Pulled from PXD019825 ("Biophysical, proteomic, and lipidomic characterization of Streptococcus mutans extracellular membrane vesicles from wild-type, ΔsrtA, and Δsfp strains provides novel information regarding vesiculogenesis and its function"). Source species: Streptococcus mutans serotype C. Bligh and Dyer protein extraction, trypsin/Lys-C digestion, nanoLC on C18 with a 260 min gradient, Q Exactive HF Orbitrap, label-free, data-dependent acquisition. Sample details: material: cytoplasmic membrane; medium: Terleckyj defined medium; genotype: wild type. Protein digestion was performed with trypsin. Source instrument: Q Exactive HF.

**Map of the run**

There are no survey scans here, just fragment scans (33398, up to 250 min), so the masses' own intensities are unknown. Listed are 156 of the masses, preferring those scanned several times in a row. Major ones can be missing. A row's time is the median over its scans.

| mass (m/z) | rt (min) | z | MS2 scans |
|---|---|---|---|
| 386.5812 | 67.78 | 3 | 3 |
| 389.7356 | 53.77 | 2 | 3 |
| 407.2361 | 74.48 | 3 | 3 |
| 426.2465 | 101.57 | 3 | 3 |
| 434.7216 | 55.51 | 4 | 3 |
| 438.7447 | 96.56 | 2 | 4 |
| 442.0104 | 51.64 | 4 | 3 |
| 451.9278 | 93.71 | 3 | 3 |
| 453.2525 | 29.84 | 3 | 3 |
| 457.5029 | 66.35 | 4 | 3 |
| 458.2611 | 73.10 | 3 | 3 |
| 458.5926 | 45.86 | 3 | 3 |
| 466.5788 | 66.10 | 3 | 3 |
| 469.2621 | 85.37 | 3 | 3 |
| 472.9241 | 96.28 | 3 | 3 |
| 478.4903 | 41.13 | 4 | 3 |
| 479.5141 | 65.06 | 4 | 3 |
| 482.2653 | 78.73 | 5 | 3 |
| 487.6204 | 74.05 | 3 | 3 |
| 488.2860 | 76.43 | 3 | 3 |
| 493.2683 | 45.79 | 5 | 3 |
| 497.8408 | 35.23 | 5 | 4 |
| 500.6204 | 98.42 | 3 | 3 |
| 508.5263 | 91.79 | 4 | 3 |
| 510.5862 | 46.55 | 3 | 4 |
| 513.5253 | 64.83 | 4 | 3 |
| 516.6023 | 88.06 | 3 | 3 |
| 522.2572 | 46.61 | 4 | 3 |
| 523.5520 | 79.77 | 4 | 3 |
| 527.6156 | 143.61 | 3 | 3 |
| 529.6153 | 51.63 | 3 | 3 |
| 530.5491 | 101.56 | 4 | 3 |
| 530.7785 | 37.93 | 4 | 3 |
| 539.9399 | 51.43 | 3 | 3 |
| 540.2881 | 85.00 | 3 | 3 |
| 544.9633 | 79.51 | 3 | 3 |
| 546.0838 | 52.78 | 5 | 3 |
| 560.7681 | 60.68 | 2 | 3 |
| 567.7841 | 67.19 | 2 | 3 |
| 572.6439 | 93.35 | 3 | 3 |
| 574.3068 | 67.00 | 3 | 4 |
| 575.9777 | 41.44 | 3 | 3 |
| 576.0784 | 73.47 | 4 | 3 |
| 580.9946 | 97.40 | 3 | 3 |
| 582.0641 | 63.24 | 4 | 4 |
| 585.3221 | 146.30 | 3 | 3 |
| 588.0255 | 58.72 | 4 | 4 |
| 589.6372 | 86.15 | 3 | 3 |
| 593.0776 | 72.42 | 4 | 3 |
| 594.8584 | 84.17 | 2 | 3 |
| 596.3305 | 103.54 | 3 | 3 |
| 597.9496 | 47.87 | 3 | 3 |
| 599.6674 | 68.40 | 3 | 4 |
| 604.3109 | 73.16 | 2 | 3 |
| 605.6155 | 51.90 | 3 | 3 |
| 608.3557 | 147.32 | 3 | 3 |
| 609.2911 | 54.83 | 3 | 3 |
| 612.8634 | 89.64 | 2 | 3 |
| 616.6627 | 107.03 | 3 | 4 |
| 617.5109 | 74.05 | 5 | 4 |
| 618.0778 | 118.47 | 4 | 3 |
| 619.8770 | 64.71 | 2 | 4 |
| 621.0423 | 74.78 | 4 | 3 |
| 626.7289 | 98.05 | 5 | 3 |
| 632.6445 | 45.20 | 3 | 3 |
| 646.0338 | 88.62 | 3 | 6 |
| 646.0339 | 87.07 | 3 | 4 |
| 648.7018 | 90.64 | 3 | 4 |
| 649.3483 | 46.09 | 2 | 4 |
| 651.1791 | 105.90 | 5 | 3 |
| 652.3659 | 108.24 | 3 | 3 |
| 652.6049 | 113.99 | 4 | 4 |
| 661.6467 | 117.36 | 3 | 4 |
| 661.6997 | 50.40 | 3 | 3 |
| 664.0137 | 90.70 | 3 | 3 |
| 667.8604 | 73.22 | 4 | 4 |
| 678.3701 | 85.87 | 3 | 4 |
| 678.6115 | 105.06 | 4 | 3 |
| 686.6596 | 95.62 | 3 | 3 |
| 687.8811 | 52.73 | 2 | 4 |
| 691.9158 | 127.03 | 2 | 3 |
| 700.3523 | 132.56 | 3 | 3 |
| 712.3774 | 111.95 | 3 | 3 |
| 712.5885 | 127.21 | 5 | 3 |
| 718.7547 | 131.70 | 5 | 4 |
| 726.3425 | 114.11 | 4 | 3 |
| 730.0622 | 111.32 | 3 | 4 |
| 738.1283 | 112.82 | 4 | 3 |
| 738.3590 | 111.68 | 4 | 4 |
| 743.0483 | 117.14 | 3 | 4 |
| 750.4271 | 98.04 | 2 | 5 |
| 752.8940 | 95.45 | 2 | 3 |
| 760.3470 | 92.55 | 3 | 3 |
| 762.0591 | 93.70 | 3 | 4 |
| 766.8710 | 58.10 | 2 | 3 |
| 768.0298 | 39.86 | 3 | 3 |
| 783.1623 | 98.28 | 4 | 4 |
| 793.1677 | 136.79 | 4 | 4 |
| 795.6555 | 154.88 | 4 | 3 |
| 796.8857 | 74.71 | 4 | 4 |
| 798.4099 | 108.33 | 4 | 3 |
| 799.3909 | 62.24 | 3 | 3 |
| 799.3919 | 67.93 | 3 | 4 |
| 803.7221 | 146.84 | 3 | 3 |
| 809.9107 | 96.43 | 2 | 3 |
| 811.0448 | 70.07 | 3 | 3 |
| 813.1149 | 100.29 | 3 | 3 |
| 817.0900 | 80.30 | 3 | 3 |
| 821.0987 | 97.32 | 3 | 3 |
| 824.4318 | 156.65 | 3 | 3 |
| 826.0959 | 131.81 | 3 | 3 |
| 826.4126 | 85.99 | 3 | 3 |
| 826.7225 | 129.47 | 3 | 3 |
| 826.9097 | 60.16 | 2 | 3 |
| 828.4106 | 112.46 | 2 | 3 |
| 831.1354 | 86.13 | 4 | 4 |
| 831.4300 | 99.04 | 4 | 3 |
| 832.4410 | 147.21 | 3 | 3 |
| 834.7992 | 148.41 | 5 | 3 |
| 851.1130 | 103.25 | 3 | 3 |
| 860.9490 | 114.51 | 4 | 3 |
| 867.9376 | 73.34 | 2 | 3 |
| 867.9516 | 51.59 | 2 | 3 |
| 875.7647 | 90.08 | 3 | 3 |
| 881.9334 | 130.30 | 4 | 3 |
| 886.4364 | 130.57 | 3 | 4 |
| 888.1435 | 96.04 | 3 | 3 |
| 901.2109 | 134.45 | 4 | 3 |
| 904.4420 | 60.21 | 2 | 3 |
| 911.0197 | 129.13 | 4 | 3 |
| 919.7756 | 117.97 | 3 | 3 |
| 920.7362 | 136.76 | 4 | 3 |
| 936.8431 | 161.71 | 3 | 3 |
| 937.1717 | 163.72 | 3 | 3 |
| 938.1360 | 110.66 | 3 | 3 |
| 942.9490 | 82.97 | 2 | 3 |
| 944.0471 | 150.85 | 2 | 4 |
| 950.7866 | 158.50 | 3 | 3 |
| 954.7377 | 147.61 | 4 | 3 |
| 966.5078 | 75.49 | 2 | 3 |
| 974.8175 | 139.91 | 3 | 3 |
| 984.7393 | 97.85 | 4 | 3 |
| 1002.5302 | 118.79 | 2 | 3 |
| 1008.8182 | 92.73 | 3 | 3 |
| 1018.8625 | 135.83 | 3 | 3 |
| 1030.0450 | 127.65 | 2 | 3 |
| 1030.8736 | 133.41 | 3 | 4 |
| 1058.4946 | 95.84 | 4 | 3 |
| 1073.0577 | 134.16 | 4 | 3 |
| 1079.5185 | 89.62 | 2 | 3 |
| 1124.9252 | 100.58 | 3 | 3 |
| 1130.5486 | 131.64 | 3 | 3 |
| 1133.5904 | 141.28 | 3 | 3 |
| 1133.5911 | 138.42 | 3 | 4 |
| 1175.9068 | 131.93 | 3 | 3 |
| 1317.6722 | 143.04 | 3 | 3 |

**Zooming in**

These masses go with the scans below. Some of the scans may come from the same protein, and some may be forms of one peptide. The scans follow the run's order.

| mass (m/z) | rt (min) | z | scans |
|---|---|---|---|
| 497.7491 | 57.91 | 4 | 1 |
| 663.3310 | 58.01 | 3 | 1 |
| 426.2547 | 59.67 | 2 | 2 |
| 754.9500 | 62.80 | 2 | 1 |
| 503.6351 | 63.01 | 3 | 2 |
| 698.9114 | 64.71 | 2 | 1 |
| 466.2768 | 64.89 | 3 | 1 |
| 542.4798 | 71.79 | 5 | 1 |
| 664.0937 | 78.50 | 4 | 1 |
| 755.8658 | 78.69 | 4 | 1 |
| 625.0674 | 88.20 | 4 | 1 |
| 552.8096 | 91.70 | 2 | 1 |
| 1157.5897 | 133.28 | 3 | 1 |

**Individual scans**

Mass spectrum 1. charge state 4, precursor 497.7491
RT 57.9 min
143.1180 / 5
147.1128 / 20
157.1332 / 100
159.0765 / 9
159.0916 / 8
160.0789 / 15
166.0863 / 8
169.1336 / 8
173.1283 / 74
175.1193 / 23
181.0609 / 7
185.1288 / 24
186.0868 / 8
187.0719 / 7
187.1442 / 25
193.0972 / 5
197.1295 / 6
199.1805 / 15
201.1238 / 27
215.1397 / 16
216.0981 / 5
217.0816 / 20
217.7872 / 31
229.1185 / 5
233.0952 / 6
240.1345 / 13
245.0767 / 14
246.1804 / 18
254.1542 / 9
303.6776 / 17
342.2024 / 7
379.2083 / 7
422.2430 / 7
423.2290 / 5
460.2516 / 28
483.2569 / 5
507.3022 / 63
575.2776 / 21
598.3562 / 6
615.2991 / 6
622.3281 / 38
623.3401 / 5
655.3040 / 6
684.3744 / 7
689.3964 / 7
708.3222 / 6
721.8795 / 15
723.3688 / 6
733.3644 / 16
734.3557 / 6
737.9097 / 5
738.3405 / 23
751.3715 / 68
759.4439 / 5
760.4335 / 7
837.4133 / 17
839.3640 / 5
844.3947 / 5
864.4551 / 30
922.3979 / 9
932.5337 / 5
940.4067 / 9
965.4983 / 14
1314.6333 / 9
Suggested sequence: AIMTEKGYETLEDFRGK
ID confidence: high, 99%
Annotated peaks: 147.11 is y1+, 507.30 is y4+, 254.15 is y4++, 622.33 is y5+, 751.37 is y6+, 864.46 is y7+, 965.50 is y8+, 483.26 is y8++, 1314.63 is y11+, 721.88 is y12++, 185.13 is b2+, 733.36 is y6-H2O+, 734.36 is y6-NH3+, 157.13 is a2+, 187.14 is internal TL-CO, 197.13 is internal TL-H2O, 215.14 is internal TL, 217.08 is internal ED-CO, 233.10 is internal MT, 245.08 is internal ED
Another precursor seems to contribute: NADPASVVYDGVER, 3+, precursor 497.91. Ions: 175.12 is y1+, 186.09 is b2+, 460.25 is y4+, 575.28 is y5+, 655.30 is b7+, 738.34 is y6+, 837.41 is y7+

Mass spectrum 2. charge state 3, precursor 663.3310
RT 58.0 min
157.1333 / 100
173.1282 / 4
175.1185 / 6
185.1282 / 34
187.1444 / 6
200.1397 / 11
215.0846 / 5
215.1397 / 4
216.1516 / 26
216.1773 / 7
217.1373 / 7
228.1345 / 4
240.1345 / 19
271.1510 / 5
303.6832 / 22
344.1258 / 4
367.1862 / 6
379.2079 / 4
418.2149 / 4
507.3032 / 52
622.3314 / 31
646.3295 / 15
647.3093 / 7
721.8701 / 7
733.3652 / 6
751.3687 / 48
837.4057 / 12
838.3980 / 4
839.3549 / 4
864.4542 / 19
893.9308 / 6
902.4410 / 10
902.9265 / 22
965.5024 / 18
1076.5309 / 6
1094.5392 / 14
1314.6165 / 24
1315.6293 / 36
The same neutral mass as scan 1, at another charge and at about the same time. The peaks in common include scan 1's b2+, y4+, y5+, y6+, y7+, y8+, y11+ and y12++.
Suggested sequence: AIMTEKGYETLEDFRGK
ID confidence: high, 99%
Annotated peaks: 507.30 is y4+, 622.33 is y5+, 751.37 is y6+, 864.45 is y7+, 965.50 is y8+, 1094.54 is y9+, 1314.62 is y11+, 721.87 is y12++, 902.44 is y15++, 185.13 is b2+, 733.37 is y6-H2O+, 367.19 is y6-H2O++, 1076.53 is y9-H2O+, 893.93 is y15-NH3++, 157.13 is a2+, 187.14 is internal TL-CO, 215.14 is internal TL, 1315.63 is y11+ M+1

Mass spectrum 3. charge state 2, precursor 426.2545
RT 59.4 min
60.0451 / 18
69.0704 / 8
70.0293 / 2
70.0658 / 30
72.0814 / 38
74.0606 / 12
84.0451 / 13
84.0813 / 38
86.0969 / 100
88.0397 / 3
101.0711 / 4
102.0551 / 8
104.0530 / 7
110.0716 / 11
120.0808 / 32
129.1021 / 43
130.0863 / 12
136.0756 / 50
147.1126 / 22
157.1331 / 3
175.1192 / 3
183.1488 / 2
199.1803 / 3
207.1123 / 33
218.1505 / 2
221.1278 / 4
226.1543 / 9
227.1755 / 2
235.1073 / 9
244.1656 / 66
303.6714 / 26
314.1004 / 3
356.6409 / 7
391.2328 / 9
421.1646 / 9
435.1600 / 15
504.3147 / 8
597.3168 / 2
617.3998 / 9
Suggested sequence: AYILFPK
ID confidence: high, 99%
Annotated peaks: 147.11 is y1+, 244.17 is y2+, 391.23 is y3+, 504.31 is y4+, 617.40 is y5+, 235.11 is b2+, 129.10 is y1-H2O+, 130.09 is y1-NH3+, 226.15 is y2-H2O+, 207.11 is a2+, 199.18 is internal IL-CO, 227.18 is internal IL, 70.07 is imm P, 84.08 is imm K-NH3, 86.10 is imm L/I, 120.08 is imm F, 136.08 is imm Y

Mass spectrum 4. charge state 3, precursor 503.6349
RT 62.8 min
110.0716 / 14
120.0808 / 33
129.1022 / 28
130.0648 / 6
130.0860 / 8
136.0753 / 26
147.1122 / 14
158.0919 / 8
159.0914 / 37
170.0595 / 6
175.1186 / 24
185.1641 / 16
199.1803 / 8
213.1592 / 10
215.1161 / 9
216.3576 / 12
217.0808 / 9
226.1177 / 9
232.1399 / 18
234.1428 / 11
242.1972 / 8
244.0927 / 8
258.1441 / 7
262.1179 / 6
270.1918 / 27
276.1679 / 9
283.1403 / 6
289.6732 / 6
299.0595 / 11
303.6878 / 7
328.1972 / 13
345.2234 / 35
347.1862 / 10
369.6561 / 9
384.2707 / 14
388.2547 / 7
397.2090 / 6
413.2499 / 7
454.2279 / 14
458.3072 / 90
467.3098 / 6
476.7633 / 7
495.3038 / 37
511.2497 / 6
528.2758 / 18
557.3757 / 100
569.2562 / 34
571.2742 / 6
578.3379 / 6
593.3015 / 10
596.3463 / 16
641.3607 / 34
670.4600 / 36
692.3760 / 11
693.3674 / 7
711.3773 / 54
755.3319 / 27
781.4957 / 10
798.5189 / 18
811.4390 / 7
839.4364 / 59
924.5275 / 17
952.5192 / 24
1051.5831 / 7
Suggested sequence: RLPQTDQLVLLGR
ID confidence: high, 99%
Annotated peaks: 175.12 is y1+, 232.14 is y2+, 345.22 is y3+, 458.31 is y4+, 557.38 is y5+, 670.46 is y6+, 798.52 is y7+, 270.19 is b2+, 495.30 is b4+, 596.35 is b5+, 711.38 is b6+, 839.44 is b7+, 952.52 is b8+, 476.76 is b8++, 1051.58 is b9+, 158.09 is y1-NH3+, 215.12 is y2-NH3+, 328.20 is y3-NH3+, 781.50 is y7-NH3+, 578.34 is b5-H2O+, 289.67 is b5-H2O++, 693.37 is b6-H2O+, 347.19 is b6-H2O++, 242.20 is a2+, 467.31 is a4+, 811.44 is a7+, 924.53 is a8+, 185.16 is internal LV-CO, 213.16 is internal LV, 217.08 is internal TD, 226.12 is internal PQ, 244.09 is internal DQ

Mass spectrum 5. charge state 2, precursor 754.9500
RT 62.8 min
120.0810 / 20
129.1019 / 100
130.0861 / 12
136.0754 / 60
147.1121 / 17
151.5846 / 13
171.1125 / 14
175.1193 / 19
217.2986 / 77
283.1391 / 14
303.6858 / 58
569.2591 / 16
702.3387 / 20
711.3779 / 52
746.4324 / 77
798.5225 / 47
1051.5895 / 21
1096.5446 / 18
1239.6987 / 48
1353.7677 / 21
Same neutral mass as scan 4, at another charge and at about the same time. Recurring here: that scan's b6+, b9+, y1+ and y7+.
Suggested sequence: RLPQTDQLVLLGR
ID confidence: fairly high, 90%
Annotated peaks: 175.12 is y1+, 798.52 is y7+, 1239.70 is y11+, 711.38 is b6+, 1051.59 is b9+, 746.43 is precursor-NH3++

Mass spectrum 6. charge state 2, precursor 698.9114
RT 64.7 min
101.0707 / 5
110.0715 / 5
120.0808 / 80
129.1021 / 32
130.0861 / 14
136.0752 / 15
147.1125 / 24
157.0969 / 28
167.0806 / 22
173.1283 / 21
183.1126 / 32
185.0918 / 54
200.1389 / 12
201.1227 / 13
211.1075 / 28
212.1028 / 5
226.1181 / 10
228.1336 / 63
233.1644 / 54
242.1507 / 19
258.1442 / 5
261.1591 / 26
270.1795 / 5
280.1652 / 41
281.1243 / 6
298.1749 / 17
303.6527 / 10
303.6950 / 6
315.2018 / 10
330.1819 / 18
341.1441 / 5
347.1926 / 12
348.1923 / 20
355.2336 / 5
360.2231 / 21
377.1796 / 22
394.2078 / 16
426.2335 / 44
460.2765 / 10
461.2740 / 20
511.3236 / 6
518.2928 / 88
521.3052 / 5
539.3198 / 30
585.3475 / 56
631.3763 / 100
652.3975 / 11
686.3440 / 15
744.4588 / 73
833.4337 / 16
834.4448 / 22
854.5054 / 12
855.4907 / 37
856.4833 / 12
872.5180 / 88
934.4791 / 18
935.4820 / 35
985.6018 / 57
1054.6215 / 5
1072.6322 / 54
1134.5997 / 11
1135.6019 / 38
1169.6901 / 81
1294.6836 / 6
Suggested sequence: LNPSIQIIGTGGVK
ID confidence: high, 99%
Annotated peaks: 147.11 is y1+, 360.22 is y4+, 461.27 is y5+, 518.29 is y6+, 631.38 is y7+, 744.46 is y8+, 872.52 is y9+, 985.60 is y10+, 1072.63 is y11+, 1169.69 is y12+, 585.35 is y12++, 228.13 is b2+, 129.10 is y1-H2O+, 130.09 is y1-NH3+, 854.51 is y9-H2O+, 855.49 is y9-NH3+, 1054.62 is y11-H2O+, 211.11 is b2-NH3+, 394.21 is b4-H2O+, 200.14 is a2+, 157.10 is internal GV, 167.08 is internal PS-H2O, 173.13 is internal SI-CO, 183.11 is internal SI-H2O, 185.09 is internal PS, 201.12 is internal SI, 212.10 is internal NP, 242.15 is internal IQ, 280.17 is internal PSI-H2O, 298.17 is internal PSI, 355.23 is internal IQI, 426.23 is internal PSIQ, 539.32 is internal PSIQI, 652.40 is internal PSIQII, 101.07 is imm Q
Another precursor seems to contribute: LFSLTSNTAIAEK, 2+, precursor 697.88. Ions: 261.16 is b2+, 347.19 is y3+, 348.19 is b3+, 460.28 is y4+, 833.43 is y8+, 934.48 is y9+, 935.48 is b9+, 1134.60 is y11+

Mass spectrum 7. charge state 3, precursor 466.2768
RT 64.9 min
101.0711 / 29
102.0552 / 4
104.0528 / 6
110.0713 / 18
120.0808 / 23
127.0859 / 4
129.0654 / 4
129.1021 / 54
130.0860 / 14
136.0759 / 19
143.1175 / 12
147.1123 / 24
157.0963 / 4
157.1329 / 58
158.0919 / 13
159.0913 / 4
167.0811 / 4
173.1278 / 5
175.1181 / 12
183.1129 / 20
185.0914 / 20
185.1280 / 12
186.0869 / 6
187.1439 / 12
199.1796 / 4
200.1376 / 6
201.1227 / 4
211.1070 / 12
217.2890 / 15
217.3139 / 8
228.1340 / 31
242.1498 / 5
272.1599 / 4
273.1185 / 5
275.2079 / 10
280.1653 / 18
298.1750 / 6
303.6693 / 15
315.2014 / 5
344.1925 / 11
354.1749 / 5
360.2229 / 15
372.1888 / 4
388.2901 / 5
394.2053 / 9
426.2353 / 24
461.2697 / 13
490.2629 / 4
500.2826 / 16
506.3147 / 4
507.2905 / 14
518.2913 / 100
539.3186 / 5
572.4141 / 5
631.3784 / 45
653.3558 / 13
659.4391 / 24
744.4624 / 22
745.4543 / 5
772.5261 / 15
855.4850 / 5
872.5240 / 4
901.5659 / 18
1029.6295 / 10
Same neutral mass as scan 6, at another charge and at about the same time. The peaks in common include that scan's b2+, y1+, y4+, y5+, y6+, y7+, y8+ and y9+.
Suggested sequence: LNPSIQIIGTGGVK
ID confidence: high, 99%
Annotated peaks: 147.11 is y1+, 360.22 is y4+, 461.27 is y5+, 518.29 is y6+, 631.38 is y7+, 744.46 is y8+, 872.52 is y9+, 228.13 is b2+, 653.36 is b6+, 129.10 is y1-H2O+, 130.09 is y1-NH3+, 500.28 is y6-H2O+, 855.49 is y9-NH3+, 211.11 is b2-NH3+, 394.21 is b4-H2O+, 507.29 is b5-H2O+, 200.14 is a2+, 272.16 is internal IGT, 273.12 is internal GTGG, 280.17 is internal PSI-H2O, 298.18 is internal PSI, 426.24 is internal PSIQ, 539.32 is internal PSIQI, 101.07 is imm Q
Another precursor seems to contribute: AINAQEISALIKK, 3+, precursor 466.95. Ions: 185.13 is b2+, 275.21 is y2+, 388.29 is y3+, 572.41 is y5+, 659.44 is y6+, 772.53 is y7+, 901.57 is y8+, 1029.63 is y9+

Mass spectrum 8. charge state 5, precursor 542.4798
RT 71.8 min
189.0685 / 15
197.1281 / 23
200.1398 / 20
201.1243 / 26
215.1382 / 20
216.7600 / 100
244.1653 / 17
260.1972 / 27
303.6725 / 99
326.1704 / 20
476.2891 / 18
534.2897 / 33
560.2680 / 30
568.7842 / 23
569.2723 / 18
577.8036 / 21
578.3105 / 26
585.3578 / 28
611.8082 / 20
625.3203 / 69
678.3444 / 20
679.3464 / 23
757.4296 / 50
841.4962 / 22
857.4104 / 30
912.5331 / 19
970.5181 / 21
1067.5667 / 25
Suggested sequence: QPDSKNHFLSLVGMSPEETHTILK
ID confidence: low, 60%
Other contenders: other - low, 40%
Annotated peaks: 260.20 is y2+, 970.52 is y8+, 1067.57 is y9+, 534.29 is y9++, 577.80 is y10++, 568.78 is b10-H2O++, 569.27 is b10-NH3++, 625.32 is b11-H2O++, 578.31 is y10++ M+1

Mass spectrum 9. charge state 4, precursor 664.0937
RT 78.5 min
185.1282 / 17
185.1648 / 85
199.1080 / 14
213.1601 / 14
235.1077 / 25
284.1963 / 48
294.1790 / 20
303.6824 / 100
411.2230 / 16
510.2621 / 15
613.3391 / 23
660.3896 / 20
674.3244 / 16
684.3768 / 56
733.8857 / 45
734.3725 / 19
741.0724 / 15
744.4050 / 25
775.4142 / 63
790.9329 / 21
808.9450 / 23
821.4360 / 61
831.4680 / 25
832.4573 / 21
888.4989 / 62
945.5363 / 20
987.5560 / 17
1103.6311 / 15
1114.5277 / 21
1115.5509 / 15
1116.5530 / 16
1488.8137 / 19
Suggested sequence: N[Deamidated]GFGGIGGDYVKPTALANVHAFYKR
ID confidence: low, 50%
Other contenders: other - low, 50%
Annotated peaks: 613.34 is y4+, 684.38 is y5+, 821.44 is y6+, 411.22 is y6++, 744.41 is y13++

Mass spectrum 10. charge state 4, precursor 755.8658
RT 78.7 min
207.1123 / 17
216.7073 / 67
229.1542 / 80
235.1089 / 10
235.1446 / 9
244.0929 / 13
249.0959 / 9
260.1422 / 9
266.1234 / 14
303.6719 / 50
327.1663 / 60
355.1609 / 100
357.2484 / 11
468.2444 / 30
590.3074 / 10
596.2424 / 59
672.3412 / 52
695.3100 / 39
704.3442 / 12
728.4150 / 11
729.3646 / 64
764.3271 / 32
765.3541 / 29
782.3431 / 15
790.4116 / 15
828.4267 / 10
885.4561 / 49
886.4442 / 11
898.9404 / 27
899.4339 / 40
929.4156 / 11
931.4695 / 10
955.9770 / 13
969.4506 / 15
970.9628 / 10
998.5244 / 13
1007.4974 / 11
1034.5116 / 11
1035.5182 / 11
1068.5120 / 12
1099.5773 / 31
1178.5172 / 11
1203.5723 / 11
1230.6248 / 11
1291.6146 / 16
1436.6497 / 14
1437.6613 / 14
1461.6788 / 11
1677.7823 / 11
Suggested sequence: unknown

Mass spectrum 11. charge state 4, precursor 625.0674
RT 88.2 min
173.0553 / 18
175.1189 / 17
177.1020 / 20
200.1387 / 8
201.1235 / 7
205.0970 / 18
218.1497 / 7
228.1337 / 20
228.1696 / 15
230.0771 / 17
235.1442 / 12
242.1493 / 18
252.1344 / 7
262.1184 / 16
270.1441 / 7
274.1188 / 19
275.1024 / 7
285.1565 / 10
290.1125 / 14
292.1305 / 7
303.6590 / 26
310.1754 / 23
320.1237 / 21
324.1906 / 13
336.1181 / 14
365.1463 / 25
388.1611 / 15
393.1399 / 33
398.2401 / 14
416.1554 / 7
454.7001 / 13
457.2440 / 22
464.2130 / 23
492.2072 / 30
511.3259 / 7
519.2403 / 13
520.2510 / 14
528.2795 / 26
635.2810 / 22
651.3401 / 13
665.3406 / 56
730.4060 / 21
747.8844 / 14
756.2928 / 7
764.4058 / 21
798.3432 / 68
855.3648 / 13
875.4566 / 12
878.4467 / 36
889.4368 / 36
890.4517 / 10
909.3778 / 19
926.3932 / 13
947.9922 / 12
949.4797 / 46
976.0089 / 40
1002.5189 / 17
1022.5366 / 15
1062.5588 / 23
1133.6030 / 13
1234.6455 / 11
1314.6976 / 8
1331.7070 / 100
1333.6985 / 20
Suggested sequence: N[Deamidated]GFGGIGGDYVKPTALANVHAFYK
ID confidence: fairly high, 95%
Annotated peaks: 310.18 is y2+, 457.24 is y3+, 528.28 is y4+, 665.34 is y5+, 764.41 is y6+, 878.45 is y7+, 949.48 is y8+, 1062.56 is y9+, 1133.60 is y10+, 1234.65 is y11+, 1331.71 is y12+, 730.41 is y13++, 976.01 is y18++, 173.06 is b2+, 320.12 is b3+, 1314.70 is y12-NH3+, 416.16 is b5-H2O+, 292.13 is a3+, 228.13 is internal GGI, 230.08 is internal GGD, 252.13 is internal PTA-H2O, 262.12 is internal GFG, 270.14 is internal PTA, 285.16 is internal ANV, 336.12 is internal GDY, 393.14 is internal GGDY, 398.24 is internal KPTA

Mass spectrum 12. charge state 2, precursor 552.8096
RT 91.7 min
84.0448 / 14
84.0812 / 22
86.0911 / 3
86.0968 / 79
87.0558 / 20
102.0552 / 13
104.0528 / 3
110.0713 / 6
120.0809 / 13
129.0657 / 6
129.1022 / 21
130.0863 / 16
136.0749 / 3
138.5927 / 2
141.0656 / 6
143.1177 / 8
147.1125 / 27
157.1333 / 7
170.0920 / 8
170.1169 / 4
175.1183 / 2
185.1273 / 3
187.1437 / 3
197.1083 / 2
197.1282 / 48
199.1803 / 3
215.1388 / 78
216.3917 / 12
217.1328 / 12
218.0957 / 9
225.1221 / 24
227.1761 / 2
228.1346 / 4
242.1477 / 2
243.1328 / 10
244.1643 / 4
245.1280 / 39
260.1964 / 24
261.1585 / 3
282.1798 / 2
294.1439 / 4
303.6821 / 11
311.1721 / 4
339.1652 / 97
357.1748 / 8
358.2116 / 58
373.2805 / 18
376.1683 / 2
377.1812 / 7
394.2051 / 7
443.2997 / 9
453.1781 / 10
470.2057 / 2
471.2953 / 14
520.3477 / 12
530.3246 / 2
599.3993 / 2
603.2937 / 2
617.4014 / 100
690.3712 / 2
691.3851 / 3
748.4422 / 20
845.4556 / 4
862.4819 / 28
Suggested sequence: ELNMPFLLK
ID confidence: high, 99%
Annotated peaks: 147.11 is y1+, 260.20 is y2+, 373.28 is y3+, 520.35 is y4+, 617.40 is y5+, 748.44 is y6+, 862.48 is y7+, 243.13 is b2+, 357.17 is b3+, 129.10 is y1-H2O+, 130.09 is y1-NH3+, 845.46 is y7-NH3+, 225.12 is b2-H2O+, 339.17 is b3-H2O+, 470.21 is b4-H2O+, 102.06 is a1+, 215.14 is a2+, 199.18 is internal LL-CO, 217.13 is internal PF-CO, 227.18 is internal LL, 228.13 is internal LN, 245.13 is internal PF, 261.16 is internal FL, 358.21 is internal PFL, 376.17 is internal MPF, 471.30 is internal PFLL, 84.04 is imm E-H2O, 84.08 is imm K-NH3, 86.10 is imm L/I, 87.06 is imm N, 104.05 is imm M, 120.08 is imm F

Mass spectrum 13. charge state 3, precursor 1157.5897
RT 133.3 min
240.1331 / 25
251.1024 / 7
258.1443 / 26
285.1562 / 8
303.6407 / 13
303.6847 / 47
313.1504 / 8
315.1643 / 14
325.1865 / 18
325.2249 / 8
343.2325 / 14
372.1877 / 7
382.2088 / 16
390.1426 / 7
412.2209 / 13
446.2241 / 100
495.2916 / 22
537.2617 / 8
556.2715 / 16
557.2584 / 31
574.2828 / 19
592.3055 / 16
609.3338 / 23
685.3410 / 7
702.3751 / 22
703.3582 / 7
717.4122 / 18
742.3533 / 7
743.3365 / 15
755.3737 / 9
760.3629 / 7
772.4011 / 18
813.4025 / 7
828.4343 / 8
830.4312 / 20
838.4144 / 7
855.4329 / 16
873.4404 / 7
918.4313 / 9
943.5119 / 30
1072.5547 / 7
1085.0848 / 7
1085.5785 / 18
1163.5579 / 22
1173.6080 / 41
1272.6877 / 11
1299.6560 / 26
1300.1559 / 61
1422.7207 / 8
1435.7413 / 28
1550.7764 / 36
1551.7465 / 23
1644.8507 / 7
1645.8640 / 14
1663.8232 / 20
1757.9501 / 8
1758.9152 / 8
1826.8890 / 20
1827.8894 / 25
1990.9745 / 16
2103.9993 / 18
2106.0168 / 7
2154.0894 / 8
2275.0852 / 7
Suggested sequence: LGSINSMGLPNLGINYYLDYVTELQKQPDSK
ID confidence: high, 99%
Annotated peaks: 446.22 is y4+, 574.28 is y5+, 702.38 is y6+, 830.43 is y7+, 943.51 is y8+, 1072.55 is y9+, 1173.61 is y10+, 1272.69 is y11+, 1435.74 is y12+, 1550.78 is y13+, 1663.82 is y14+, 1826.89 is y15+, 2104.00 is y17+, 1299.66 is y22++, 258.14 is b3+, 703.36 is b7+, 760.36 is b8+, 873.44 is b9+, 1644.85 is b16+, 556.27 is y5-H2O+, 557.26 is y5-NH3+, 813.40 is y7-NH3+, 1645.86 is y14-H2O+, 240.13 is b3-H2O+, 685.34 is b7-H2O+, 742.35 is b8-H2O+, 743.34 is b8-NH3+, 855.43 is b9-H2O+, 285.16 is internal NLG, 315.16 is internal SIN, 325.19 is internal LPN, 372.19 is internal GSIN, 382.21 is internal GLPN, 390.14 is internal NSMG, 495.29 is internal PNLGI, 609.33 is internal PNLGIN, 1300.16 is y22++ M+1, 1827.89 is y15+ M+1

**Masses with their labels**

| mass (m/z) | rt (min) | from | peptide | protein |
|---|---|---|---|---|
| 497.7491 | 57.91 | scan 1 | AIMTEKGYETLEDFRGK | pyrD |
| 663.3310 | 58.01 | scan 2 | AIMTEKGYETLEDFRGK | pyrD |
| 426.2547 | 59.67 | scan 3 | AYILFPK | SDR family oxidoreductase (A0AAX1K2Z7) |
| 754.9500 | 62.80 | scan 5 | RLPQTDQLVLLGR | SDR family oxidoreductase (A0AAX1K2Z7) |
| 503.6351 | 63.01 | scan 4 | RLPQTDQLVLLGR | SDR family oxidoreductase (A0AAX1K2Z7) |
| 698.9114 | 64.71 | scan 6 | LNPSIQIIGTGGVK | pyrD |
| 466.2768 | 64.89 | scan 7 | LNPSIQIIGTGGVK | pyrD |
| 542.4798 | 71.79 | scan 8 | QPDSKNHFLSLVGMSPEETHTILK (uncertain) | pyrD, if the peptide is right |
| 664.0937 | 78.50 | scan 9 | N[Deamidated]GFGGIGGDYVKPTALANVHAFYKR (only a guess) | pyrD, if the peptide is right |
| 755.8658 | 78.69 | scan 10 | unlabelled | - |
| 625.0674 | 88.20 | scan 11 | N[Deamidated]GFGGIGGDYVKPTALANVHAFYK | pyrD |
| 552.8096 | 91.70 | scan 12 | ELNMPFLLK | SDR family oxidoreductase (A0AAX1K2Z7) |
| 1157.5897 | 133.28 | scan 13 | LGSINSMGLPNLGINYYLDYVTELQKQPDSK | pyrD |

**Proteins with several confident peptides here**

- Scans 1, 2, 6, 7, 11 and 13: 4 peptides of Dihydroorotate dehydrogenase (pyrD, Q8DVA1). These scans cover residues 65-95, 213-236, 238-251 and 290-306 of its 311 residues. Scans 8 and 9 may belong here too.
- Scans 3, 4, 5 and 12: 3 peptides of SDR family oxidoreductase (IGS65_001305, A0AAX1K2Z7). These scans cover residues 22-34, 222-230 and 235-241 of its 254 residues.